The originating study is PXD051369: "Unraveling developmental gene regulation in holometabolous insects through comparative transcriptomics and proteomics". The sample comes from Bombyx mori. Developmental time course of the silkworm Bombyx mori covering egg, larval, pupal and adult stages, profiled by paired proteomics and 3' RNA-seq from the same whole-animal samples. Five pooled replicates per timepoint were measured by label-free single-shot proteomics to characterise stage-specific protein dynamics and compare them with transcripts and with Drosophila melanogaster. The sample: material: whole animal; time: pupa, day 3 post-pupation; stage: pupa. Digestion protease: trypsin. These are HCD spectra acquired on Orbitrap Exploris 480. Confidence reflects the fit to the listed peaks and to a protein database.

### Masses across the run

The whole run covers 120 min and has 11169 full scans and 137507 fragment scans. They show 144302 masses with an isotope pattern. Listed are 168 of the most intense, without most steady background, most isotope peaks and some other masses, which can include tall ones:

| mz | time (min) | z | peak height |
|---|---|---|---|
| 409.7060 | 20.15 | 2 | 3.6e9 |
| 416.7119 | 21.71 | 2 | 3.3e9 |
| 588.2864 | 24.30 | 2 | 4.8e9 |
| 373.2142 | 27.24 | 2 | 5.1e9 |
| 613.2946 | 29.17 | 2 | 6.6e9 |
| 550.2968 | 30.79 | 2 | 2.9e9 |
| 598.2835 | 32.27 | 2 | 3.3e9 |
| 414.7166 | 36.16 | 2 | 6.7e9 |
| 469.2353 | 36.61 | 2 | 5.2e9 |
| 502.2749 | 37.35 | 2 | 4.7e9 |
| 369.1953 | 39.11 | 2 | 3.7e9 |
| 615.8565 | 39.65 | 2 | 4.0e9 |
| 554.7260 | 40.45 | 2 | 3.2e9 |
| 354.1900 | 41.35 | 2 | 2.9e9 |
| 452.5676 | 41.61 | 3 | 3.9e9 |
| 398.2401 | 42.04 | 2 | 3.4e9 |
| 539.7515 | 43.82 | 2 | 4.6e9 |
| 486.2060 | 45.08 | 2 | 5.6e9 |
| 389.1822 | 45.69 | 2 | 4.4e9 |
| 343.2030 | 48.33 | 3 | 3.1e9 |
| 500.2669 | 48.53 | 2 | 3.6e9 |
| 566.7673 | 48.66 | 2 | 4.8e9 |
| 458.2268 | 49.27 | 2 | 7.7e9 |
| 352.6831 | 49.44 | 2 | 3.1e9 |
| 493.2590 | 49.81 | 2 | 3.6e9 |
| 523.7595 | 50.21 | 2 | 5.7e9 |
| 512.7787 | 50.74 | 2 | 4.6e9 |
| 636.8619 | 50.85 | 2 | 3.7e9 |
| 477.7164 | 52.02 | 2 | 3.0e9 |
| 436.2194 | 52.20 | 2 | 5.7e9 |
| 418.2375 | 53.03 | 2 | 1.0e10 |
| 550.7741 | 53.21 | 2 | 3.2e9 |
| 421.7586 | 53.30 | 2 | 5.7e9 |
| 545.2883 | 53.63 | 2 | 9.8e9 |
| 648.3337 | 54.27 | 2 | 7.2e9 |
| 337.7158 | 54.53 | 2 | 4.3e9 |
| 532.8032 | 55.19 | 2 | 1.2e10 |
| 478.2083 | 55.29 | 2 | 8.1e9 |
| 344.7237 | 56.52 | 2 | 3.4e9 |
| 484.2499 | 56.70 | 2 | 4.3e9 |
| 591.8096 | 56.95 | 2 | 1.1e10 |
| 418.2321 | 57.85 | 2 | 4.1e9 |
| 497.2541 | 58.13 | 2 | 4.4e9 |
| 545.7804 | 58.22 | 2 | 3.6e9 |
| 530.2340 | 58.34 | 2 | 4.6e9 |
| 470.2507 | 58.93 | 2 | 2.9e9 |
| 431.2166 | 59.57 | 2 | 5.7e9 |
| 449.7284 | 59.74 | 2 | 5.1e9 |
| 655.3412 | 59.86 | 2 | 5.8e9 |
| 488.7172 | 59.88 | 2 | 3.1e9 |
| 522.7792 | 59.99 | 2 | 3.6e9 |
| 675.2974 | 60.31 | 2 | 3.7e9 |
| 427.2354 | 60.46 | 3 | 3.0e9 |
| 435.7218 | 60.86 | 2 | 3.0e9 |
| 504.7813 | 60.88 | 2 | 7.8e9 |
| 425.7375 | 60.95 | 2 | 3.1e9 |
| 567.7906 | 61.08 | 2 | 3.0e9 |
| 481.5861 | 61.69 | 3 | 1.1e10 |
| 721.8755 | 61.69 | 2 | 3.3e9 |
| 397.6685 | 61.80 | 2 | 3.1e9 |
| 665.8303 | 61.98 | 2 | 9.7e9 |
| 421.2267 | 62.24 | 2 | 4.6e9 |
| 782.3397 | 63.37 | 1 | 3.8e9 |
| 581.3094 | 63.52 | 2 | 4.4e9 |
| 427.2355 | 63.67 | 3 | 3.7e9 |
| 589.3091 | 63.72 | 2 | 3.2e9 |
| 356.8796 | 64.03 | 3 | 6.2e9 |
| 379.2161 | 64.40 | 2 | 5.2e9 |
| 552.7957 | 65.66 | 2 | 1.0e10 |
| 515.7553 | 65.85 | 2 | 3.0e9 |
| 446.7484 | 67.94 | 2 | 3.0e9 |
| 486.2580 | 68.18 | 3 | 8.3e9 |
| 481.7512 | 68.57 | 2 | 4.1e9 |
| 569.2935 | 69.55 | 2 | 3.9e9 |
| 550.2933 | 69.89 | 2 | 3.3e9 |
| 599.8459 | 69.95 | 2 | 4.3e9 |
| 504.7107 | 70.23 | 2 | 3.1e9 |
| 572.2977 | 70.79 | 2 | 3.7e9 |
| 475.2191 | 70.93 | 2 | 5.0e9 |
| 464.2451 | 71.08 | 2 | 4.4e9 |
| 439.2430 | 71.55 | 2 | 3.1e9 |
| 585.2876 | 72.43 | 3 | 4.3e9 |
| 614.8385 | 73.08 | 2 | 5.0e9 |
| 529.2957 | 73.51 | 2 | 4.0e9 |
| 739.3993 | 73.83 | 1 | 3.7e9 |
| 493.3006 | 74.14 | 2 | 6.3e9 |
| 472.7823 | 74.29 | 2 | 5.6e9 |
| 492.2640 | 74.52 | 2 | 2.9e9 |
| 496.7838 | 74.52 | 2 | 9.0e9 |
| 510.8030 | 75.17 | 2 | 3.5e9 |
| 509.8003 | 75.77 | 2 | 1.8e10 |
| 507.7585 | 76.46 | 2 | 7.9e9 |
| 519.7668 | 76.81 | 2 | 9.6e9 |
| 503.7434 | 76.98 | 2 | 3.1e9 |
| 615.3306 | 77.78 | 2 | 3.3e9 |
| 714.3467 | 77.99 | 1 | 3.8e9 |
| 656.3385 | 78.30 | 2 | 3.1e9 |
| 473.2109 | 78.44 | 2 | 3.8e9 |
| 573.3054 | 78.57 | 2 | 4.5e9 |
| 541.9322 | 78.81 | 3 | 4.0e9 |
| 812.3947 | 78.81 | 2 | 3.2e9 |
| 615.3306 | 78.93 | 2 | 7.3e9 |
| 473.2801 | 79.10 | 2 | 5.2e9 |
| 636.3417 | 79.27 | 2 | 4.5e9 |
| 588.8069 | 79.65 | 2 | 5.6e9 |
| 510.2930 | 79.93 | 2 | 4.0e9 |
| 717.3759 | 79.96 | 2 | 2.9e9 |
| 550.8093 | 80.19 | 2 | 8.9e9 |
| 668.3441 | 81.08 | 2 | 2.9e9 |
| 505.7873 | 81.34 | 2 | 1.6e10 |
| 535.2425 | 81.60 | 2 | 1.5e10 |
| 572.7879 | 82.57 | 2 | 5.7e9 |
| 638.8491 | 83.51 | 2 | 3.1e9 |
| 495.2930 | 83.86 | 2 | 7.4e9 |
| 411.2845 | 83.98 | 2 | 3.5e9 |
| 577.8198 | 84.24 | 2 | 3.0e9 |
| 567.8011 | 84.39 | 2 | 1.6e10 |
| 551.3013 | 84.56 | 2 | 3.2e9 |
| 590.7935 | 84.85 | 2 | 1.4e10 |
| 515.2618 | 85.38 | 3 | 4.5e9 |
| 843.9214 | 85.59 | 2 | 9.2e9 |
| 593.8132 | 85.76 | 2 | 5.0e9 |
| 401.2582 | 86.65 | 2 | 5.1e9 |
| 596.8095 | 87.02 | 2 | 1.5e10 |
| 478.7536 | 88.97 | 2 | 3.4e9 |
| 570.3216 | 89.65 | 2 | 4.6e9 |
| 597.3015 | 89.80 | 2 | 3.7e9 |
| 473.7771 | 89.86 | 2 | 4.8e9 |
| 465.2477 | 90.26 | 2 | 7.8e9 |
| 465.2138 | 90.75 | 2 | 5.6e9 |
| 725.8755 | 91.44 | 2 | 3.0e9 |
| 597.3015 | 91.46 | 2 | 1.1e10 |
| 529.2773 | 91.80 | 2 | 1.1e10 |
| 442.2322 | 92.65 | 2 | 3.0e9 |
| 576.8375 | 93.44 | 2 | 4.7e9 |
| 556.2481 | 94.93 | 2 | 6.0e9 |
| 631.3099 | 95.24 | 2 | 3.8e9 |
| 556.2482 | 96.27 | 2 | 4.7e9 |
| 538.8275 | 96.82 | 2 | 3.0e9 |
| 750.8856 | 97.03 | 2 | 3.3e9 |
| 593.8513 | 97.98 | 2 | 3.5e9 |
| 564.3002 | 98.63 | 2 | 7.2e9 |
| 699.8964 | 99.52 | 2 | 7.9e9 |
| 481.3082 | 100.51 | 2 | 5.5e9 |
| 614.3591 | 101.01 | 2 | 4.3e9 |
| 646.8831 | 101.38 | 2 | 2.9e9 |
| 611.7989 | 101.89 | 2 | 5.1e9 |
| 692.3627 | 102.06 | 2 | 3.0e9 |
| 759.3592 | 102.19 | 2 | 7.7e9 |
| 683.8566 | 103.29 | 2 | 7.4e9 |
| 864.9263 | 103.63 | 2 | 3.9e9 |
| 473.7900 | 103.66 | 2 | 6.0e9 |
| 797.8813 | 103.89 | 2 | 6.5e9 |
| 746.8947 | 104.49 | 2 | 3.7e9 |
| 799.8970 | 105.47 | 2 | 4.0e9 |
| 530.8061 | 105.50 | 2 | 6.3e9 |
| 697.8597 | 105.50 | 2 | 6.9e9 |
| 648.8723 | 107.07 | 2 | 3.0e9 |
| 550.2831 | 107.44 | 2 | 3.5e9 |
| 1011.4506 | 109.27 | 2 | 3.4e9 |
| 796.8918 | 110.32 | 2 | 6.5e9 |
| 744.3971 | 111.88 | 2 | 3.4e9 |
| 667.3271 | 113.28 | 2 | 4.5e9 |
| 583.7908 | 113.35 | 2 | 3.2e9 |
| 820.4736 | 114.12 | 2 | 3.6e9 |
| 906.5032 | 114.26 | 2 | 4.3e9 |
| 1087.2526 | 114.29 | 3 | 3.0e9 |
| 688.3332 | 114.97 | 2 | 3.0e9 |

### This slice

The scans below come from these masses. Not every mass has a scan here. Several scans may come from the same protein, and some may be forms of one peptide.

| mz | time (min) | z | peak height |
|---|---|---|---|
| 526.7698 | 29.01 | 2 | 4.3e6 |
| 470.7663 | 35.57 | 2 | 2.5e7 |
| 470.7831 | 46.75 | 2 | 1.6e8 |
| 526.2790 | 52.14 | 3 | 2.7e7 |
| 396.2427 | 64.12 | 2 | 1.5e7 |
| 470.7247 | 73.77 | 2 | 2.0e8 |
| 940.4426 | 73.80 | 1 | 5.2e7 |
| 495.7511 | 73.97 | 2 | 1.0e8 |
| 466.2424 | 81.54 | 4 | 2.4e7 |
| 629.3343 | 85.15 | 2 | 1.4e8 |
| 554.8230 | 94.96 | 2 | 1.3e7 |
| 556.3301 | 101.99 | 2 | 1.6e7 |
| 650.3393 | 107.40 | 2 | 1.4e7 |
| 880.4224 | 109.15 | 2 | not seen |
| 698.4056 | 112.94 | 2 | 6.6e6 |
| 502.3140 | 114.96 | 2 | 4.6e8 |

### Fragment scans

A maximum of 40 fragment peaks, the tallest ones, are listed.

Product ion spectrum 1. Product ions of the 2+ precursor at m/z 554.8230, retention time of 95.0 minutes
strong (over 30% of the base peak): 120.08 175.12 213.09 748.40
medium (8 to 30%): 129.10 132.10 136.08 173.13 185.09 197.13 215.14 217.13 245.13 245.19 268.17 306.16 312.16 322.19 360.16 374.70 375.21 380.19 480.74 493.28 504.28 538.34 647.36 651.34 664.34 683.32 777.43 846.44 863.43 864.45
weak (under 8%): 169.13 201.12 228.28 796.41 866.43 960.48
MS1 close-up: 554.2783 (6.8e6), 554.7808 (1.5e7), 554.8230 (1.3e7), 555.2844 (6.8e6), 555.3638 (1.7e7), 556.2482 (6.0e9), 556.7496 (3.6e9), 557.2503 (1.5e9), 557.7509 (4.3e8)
Explained peaks:
  846.44 b(9)-H2O
  380.19 b(3)
  132.10 y(1)
  664.34 b(7)
  777.43 b(8)
  215.14 a(2)
  493.28 b(4)
  245.19 y(2)
Top hit: LEHIGGGLSLI
ID confidence: very strong, 99%
Probably mixed in: FPDPFTIDR, charge 2, m/z 554.28; its peaks: y(1) 175.12, b(2) 245.13, b(3) 360.16, y(4) 504.28, y(5) 651.34, y(6) 748.40, y(7) 863.43, y(8) 960.48

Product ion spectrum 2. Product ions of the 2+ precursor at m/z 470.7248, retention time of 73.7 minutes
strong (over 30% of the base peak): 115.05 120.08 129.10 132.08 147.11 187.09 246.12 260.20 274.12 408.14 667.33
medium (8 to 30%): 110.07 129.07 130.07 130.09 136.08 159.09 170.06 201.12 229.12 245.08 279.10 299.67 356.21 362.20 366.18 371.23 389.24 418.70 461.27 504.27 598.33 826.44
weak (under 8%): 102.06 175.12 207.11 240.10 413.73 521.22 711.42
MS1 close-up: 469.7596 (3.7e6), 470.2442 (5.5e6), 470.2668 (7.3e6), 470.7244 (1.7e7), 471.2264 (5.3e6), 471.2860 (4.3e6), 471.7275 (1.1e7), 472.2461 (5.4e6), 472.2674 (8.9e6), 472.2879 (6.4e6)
Explained peaks:
  246.12 a(2)
  667.33 y(5)
  147.11 y(1)
  408.14 internal YDE
  129.10 y(1)-H2O
  260.20 y(2)
  274.12 b(2)
  279.10 internal YD
  136.08 immonium Y
  130.09 y(1)-NH3
  504.27 y(4)
  371.23 y(3)-H2O
  159.09 immonium W
  389.24 y(3)
  245.08 internal DE
  418.70 y(6)-NH3++
  102.06 immonium E
  521.22 internal YDEL
Top hit: SWYDELK
ID confidence: very strong, 99%

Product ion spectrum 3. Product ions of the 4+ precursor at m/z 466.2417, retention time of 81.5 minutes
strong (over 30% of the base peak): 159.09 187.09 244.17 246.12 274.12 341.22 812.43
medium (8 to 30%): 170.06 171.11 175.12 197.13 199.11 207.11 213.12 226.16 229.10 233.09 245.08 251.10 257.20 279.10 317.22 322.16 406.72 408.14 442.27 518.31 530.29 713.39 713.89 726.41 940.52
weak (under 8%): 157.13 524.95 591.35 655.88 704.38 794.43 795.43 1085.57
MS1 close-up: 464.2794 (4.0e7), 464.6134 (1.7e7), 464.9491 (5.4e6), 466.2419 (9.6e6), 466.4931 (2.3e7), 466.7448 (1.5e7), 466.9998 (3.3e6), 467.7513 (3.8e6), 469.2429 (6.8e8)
Explained peaks:
  341.22 y(3)
  246.12 a(2)
  159.09 immonium W
  244.17 y(2)
  274.12 b(2)
  812.43 y(7)
  279.10 internal YD
  713.89 y(12)++ isotope
  713.39 y(12)++
  251.10 internal YD-CO
  408.14 internal YDE
  245.08 internal DE
  442.27 y(4)
  406.72 y(7)++
  940.52 y(8)
  530.29 y(13)+++
  226.16 y(2)-H2O
  213.12 y(4)-NH3++
  257.20 internal KK
  199.11 internal TP
  171.11 y(3)++
  591.35 y(10)++
  655.88 y(11)++
  704.38 y(12)-H2O++
Top hit: SWYDELKKPSWTPPK
ID confidence: very strong, 99%

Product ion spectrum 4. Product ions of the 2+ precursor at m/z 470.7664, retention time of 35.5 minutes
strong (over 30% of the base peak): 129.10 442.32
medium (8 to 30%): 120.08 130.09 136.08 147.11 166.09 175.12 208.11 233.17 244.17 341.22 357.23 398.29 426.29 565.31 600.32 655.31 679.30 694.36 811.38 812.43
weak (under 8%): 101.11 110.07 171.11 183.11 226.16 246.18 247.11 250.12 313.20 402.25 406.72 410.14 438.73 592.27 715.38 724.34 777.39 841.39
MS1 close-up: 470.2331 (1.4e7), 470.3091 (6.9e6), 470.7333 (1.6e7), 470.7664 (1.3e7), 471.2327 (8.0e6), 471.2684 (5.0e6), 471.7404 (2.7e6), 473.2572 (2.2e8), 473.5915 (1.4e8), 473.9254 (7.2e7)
Against scan 3, this peptide measures about 921.42 Da lighter. Shared peaks include that scan's y(2), y(3), y(7) and y(7)++.
Explained peaks:
  129.10 y(1)-H2O
  341.22 y(3)
  147.11 y(1)
  812.43 y(7)
  130.09 y(1)-NH3
  600.32 b(5)
  244.17 y(2)
  777.39 b(7)-NH3
  226.16 b(2)
  715.38 y(6)
  406.72 y(7)++
  101.11 a(1)
Top hit: KPSWTPPK
ID confidence: very strong, 99%
Probably mixed in: VM[Oxidation]EYINR, charge 2, m/z 470.73; its peaks: y(1) 175.12, b(2) 247.11, y(3) 402.25, y(4) 565.31, y(5) 694.36, y(6) 841.39

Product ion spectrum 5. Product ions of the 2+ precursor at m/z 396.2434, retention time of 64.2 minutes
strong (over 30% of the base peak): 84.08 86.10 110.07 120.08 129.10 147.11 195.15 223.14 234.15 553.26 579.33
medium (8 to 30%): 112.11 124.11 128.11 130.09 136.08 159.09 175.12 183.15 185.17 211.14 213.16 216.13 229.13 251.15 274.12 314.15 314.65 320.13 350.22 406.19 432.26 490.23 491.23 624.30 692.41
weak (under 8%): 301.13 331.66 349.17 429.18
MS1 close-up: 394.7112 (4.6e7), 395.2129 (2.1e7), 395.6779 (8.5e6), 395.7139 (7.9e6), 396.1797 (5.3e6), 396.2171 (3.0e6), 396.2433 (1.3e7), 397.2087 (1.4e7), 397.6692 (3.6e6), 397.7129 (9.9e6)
Explained peaks:
  86.10 immonium L/I
  195.15 b(2)-H2O
  120.08 immonium F
  579.33 y(5)
  185.17 a(2)
  175.12 y(1)
  213.16 b(2)
  432.26 y(4)
  692.41 y(6)
Top hit: VLFSVAR
ID confidence: moderate, 70%
Close rivals: VLALGYR (very weak, 5%)
The fragments do not clearly separate these candidates.

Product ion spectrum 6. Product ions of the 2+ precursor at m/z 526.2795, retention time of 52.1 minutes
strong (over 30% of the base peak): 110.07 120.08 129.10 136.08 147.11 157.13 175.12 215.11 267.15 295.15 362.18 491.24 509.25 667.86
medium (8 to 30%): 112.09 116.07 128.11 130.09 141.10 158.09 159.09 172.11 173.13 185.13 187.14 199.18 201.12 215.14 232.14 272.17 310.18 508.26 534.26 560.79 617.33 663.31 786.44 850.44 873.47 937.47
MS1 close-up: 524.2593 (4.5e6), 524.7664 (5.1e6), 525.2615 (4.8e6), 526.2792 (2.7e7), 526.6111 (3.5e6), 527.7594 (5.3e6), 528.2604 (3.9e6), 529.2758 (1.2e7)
Explained peaks:
  129.10 y(1)-H2O
  147.11 y(1)
  130.09 y(1)-NH3
  937.47 y(9)
  173.13 a(2)
  873.47 y(9)-CH4SO
  201.12 b(2)
  786.44 y(8)-CH4SO
  850.44 y(8)
Top hit: ISGDM[Oxidation]ASLLK picked at isotope +1
ID confidence: moderate, 65%

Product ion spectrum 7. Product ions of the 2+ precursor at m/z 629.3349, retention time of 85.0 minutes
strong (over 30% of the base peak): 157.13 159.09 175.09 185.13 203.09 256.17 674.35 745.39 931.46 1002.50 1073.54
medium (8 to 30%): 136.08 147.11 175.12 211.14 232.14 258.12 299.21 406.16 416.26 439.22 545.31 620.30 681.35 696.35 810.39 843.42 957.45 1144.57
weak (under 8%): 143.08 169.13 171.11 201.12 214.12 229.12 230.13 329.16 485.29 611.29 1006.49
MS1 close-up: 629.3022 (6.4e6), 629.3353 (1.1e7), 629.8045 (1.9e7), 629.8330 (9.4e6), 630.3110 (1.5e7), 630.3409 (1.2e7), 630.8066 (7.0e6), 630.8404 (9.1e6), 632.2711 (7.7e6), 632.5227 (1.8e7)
Explained peaks:
  745.39 y(7)
  931.46 y(8)
  185.13 b(2)
  256.17 b(3)
  674.35 y(6)
  1002.50 y(9)
  157.13 a(2)
  1073.54 y(10)
  159.09 immonium W
  175.12 y(1)
  416.26 y(4)
  545.31 y(5)
  1144.57 y(11)
  232.14 y(2)
  258.12 internal AW
  329.16 y(6)-NH3++
  230.13 internal AW-CO
  143.08 internal AA
  214.12 internal AAA
  171.11 internal LG
Top hit: LAAAWAEEALGR
ID confidence: very strong, 99%

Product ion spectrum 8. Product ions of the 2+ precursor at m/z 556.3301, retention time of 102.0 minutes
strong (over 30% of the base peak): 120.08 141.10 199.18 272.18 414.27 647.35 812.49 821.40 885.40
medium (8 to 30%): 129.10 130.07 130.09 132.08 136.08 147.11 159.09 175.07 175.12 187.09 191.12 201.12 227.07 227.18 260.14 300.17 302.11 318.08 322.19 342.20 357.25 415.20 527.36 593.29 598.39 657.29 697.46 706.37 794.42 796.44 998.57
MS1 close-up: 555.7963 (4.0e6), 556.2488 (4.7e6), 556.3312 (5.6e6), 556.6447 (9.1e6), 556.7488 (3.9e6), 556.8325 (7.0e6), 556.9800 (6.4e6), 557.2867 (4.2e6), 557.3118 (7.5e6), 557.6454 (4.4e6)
Explained peaks:
  812.49 y(8)
  414.27 y(4)
  272.18 a(2)
  159.09 immonium W
  598.39 y(6)
  147.11 y(1)
  697.46 y(7)
  357.25 y(3)
  527.36 y(5)
  998.57 y(9)
  129.10 y(1)-H2O
  300.17 b(2)
  415.20 b(3)
  130.09 y(1)-NH3
Top hit: LWDVALGPLK
ID confidence: very strong, 99%

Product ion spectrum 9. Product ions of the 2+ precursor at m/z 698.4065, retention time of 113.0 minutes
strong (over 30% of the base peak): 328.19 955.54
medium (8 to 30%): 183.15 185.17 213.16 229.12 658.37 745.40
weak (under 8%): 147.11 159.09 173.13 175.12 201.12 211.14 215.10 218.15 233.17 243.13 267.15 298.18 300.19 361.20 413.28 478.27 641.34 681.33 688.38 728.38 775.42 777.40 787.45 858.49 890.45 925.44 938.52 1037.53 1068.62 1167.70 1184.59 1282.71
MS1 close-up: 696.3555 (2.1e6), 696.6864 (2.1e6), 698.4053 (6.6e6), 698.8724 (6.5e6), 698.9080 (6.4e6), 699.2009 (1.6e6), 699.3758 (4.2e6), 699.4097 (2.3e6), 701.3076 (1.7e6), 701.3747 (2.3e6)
Explained peaks:
  955.54 y(8)
  328.19 b(3)
  229.12 b(2)
  745.40 y(6)
  185.17 internal VL-CO
  658.37 y(5)
  183.15 internal LP-CO
  213.16 internal VL
  1068.62 y(9)
  175.12 y(1)
  478.27 y(8)++
  858.49 y(7)
  211.14 internal LP
  201.12 a(2)
  300.19 a(3)
  298.18 internal PIS
  938.52 y(8)-NH3
  159.09 immonium W
  641.34 y(5)-NH3
  215.10 internal DV
  728.38 y(6)-NH3
Top hit: IDVLPISPWSLR
ID confidence: very strong, 99%

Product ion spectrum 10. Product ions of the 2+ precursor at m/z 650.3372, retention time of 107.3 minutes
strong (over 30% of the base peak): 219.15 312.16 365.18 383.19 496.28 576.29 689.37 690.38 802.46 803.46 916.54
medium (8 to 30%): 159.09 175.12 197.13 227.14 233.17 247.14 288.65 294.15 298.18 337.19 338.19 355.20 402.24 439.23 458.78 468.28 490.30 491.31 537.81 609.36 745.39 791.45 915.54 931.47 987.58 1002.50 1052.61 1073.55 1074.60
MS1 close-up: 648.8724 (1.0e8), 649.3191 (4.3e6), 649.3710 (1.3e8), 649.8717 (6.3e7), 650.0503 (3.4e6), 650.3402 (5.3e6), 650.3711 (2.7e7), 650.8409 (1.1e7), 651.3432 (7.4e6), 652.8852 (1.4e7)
Explained peaks:
  175.12 y(1)
  745.39 y(7)
  298.18 b(3)
  931.47 y(8)
  227.14 b(2)
  1073.55 y(10)
  1002.50 y(9)
  159.09 immonium W
Top hit: [Acetyl]-LAAAWAEEALGR
ID confidence: very weak, 30%

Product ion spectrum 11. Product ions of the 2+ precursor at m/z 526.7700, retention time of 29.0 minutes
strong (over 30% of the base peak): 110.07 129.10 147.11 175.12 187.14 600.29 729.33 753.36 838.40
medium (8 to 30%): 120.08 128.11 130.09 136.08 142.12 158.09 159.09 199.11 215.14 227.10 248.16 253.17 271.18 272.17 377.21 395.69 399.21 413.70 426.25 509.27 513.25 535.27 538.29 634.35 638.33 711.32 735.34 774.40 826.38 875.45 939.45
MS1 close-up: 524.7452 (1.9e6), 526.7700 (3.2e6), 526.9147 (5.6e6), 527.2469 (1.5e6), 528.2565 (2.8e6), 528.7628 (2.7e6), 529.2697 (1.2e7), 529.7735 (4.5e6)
Explained peaks:
  129.10 y(1)-H2O
  147.11 y(1)
  838.40 y(8)
  187.14 a(2)
  774.40 y(8)-CH4SO
  939.45 y(9)
  130.09 y(1)-NH3
  875.45 y(9)-CH4SO
  634.35 y(6)
  535.27 y(5)
  215.14 b(2)
  248.16 y(2)
Top hit: ITGM[Oxidation]VSEATK
ID confidence: very strong, 99%

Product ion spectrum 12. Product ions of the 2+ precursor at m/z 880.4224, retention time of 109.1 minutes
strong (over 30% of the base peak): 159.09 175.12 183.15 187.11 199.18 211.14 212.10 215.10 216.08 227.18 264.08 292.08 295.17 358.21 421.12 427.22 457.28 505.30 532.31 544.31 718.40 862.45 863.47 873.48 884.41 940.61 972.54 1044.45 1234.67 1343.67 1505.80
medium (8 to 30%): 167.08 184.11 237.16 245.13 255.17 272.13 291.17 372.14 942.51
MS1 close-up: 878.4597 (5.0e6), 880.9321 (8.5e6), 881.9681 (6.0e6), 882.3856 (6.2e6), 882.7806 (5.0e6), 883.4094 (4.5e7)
Explained peaks:
  295.17 y(2)
  187.11 a(2)
  1044.45 b(10)
  884.41 b(9)
  505.30 y(4)
  215.10 b(2)
Top hit: DVADQGGQLC[Carbamidomethyl]PNPLYL
ID confidence: strong, 90%

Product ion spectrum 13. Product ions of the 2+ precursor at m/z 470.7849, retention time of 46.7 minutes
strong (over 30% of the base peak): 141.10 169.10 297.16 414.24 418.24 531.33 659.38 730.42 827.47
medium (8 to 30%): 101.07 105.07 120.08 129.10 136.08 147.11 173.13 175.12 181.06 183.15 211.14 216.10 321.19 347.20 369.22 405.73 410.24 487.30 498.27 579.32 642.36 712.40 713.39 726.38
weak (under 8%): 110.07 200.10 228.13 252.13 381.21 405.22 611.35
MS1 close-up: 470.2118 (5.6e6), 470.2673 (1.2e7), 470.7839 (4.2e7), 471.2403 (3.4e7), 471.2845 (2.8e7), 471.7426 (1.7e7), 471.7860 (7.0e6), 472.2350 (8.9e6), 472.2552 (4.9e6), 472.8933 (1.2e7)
Explained peaks:
  730.42 y(7)
  414.24 y(8)++
  659.38 y(6)
  827.47 y(8)
  531.33 y(5)
  418.24 y(4)
  297.16 internal PAQ
  169.10 internal PA
  141.10 internal PA-CO
  175.12 y(1)
  211.14 b(2)
  183.15 a(2)
  101.07 immonium Q
  642.36 y(6)-NH3
  713.39 y(7)-NH3
  405.73 y(8)-NH3++
  347.20 y(3)
  321.19 y(6)-H2O++
  410.24 b(4)
  200.10 internal AQ
Top hit: IPAQLAATR
ID confidence: very strong, 99%

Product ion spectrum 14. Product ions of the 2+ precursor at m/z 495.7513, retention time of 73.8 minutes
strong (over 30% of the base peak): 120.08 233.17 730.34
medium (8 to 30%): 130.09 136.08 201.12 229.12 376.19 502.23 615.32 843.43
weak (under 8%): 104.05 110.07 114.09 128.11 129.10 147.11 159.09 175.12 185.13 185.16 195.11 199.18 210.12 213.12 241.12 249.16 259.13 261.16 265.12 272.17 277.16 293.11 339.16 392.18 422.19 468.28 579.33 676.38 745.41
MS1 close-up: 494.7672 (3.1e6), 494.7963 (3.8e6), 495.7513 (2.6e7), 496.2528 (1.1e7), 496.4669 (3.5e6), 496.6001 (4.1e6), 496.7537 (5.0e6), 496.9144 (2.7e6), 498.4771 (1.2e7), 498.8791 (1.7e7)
Explained peaks: no assignments
Top hit: no confident match

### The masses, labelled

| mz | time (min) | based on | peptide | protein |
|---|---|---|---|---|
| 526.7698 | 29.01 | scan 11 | ITGM[Oxidation]VSEATK | Uncharacterized protein (A0A8R2DLX4) |
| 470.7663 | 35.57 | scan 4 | KPSWTPPK | Translocator protein (A0A8R2GBM3) |
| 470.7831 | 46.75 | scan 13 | IPAQLAATR | Very long-chain specific acyl-CoA dehydrogenase, mitochondrial (A0A8R2LU12) |
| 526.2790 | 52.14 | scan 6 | ISGDM[Oxidation]ASLLK picked at isotope +1 (uncertain) | Uncharacterized protein (A0A8R2DLX4), if the peptide is right |
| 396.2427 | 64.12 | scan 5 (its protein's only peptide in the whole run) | VLFSVAR (uncertain) | MIF4G domain-containing protein (A0A8R2QUM1), if the peptide is right (rests on one peptide) |
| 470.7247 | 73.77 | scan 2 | SWYDELK | Translocator protein (A0A8R2GBM3) |
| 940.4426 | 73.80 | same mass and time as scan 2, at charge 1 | SWYDELK | Translocator protein (A0A8R2GBM3) |
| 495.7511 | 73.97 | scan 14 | unassigned | - |
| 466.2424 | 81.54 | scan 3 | SWYDELKKPSWTPPK | Translocator protein (A0A8R2GBM3) |
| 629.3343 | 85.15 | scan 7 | LAAAWAEEALGR | Very long-chain specific acyl-CoA dehydrogenase, mitochondrial (A0A8R2LU12) |
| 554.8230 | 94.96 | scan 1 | LEHIGGGLSLI | ER membrane protein complex subunit 4 (A0A8R2C8G6) |
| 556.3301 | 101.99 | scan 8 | LWDVALGPLK | ER membrane protein complex subunit 4 (A0A8R2C8G6) |
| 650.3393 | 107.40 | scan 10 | [Acetyl]-LAAAWAEEALGR (only a guess) | Very long-chain specific acyl-CoA dehydrogenase, mitochondrial (A0A8R2LU12), if the peptide is right |
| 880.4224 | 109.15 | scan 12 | DVADQGGQLC[Carbamidomethyl]PNPLYL | Very long-chain specific acyl-CoA dehydrogenase, mitochondrial (A0A8R2LU12) |
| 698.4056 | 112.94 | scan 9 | IDVLPISPWSLR | Uncharacterized protein (A0A8R2DLX4) |
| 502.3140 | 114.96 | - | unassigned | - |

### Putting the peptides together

- Scans 1 and 8: 2 peptides of ER membrane protein complex subunit 4 (101740248, A0A8R2C8G6). These scans cover residues 58-67 and 162-172 of its 172 residues.
- Scans 2, 3 and 4: 3 peptides of Translocator protein (732875, A0A8R2GBM3). These scans cover residues 47-61 of its 180 residues.
- Scans 7, 12 and 13: 3 peptides of Very long-chain specific acyl-CoA dehydrogenase, mitochondrial (A0A8R2LU12). These scans cover residues 573-593 and 610-625 of its 625 residues. Scan 10 may belong here too.
- Scans 9 and 11: 2 peptides of Uncharacterized protein (A0A8R2DLX4). These scans cover residues 1582-1593 and 2424-2433 of its 2638 residues. Scan 6 may belong here too.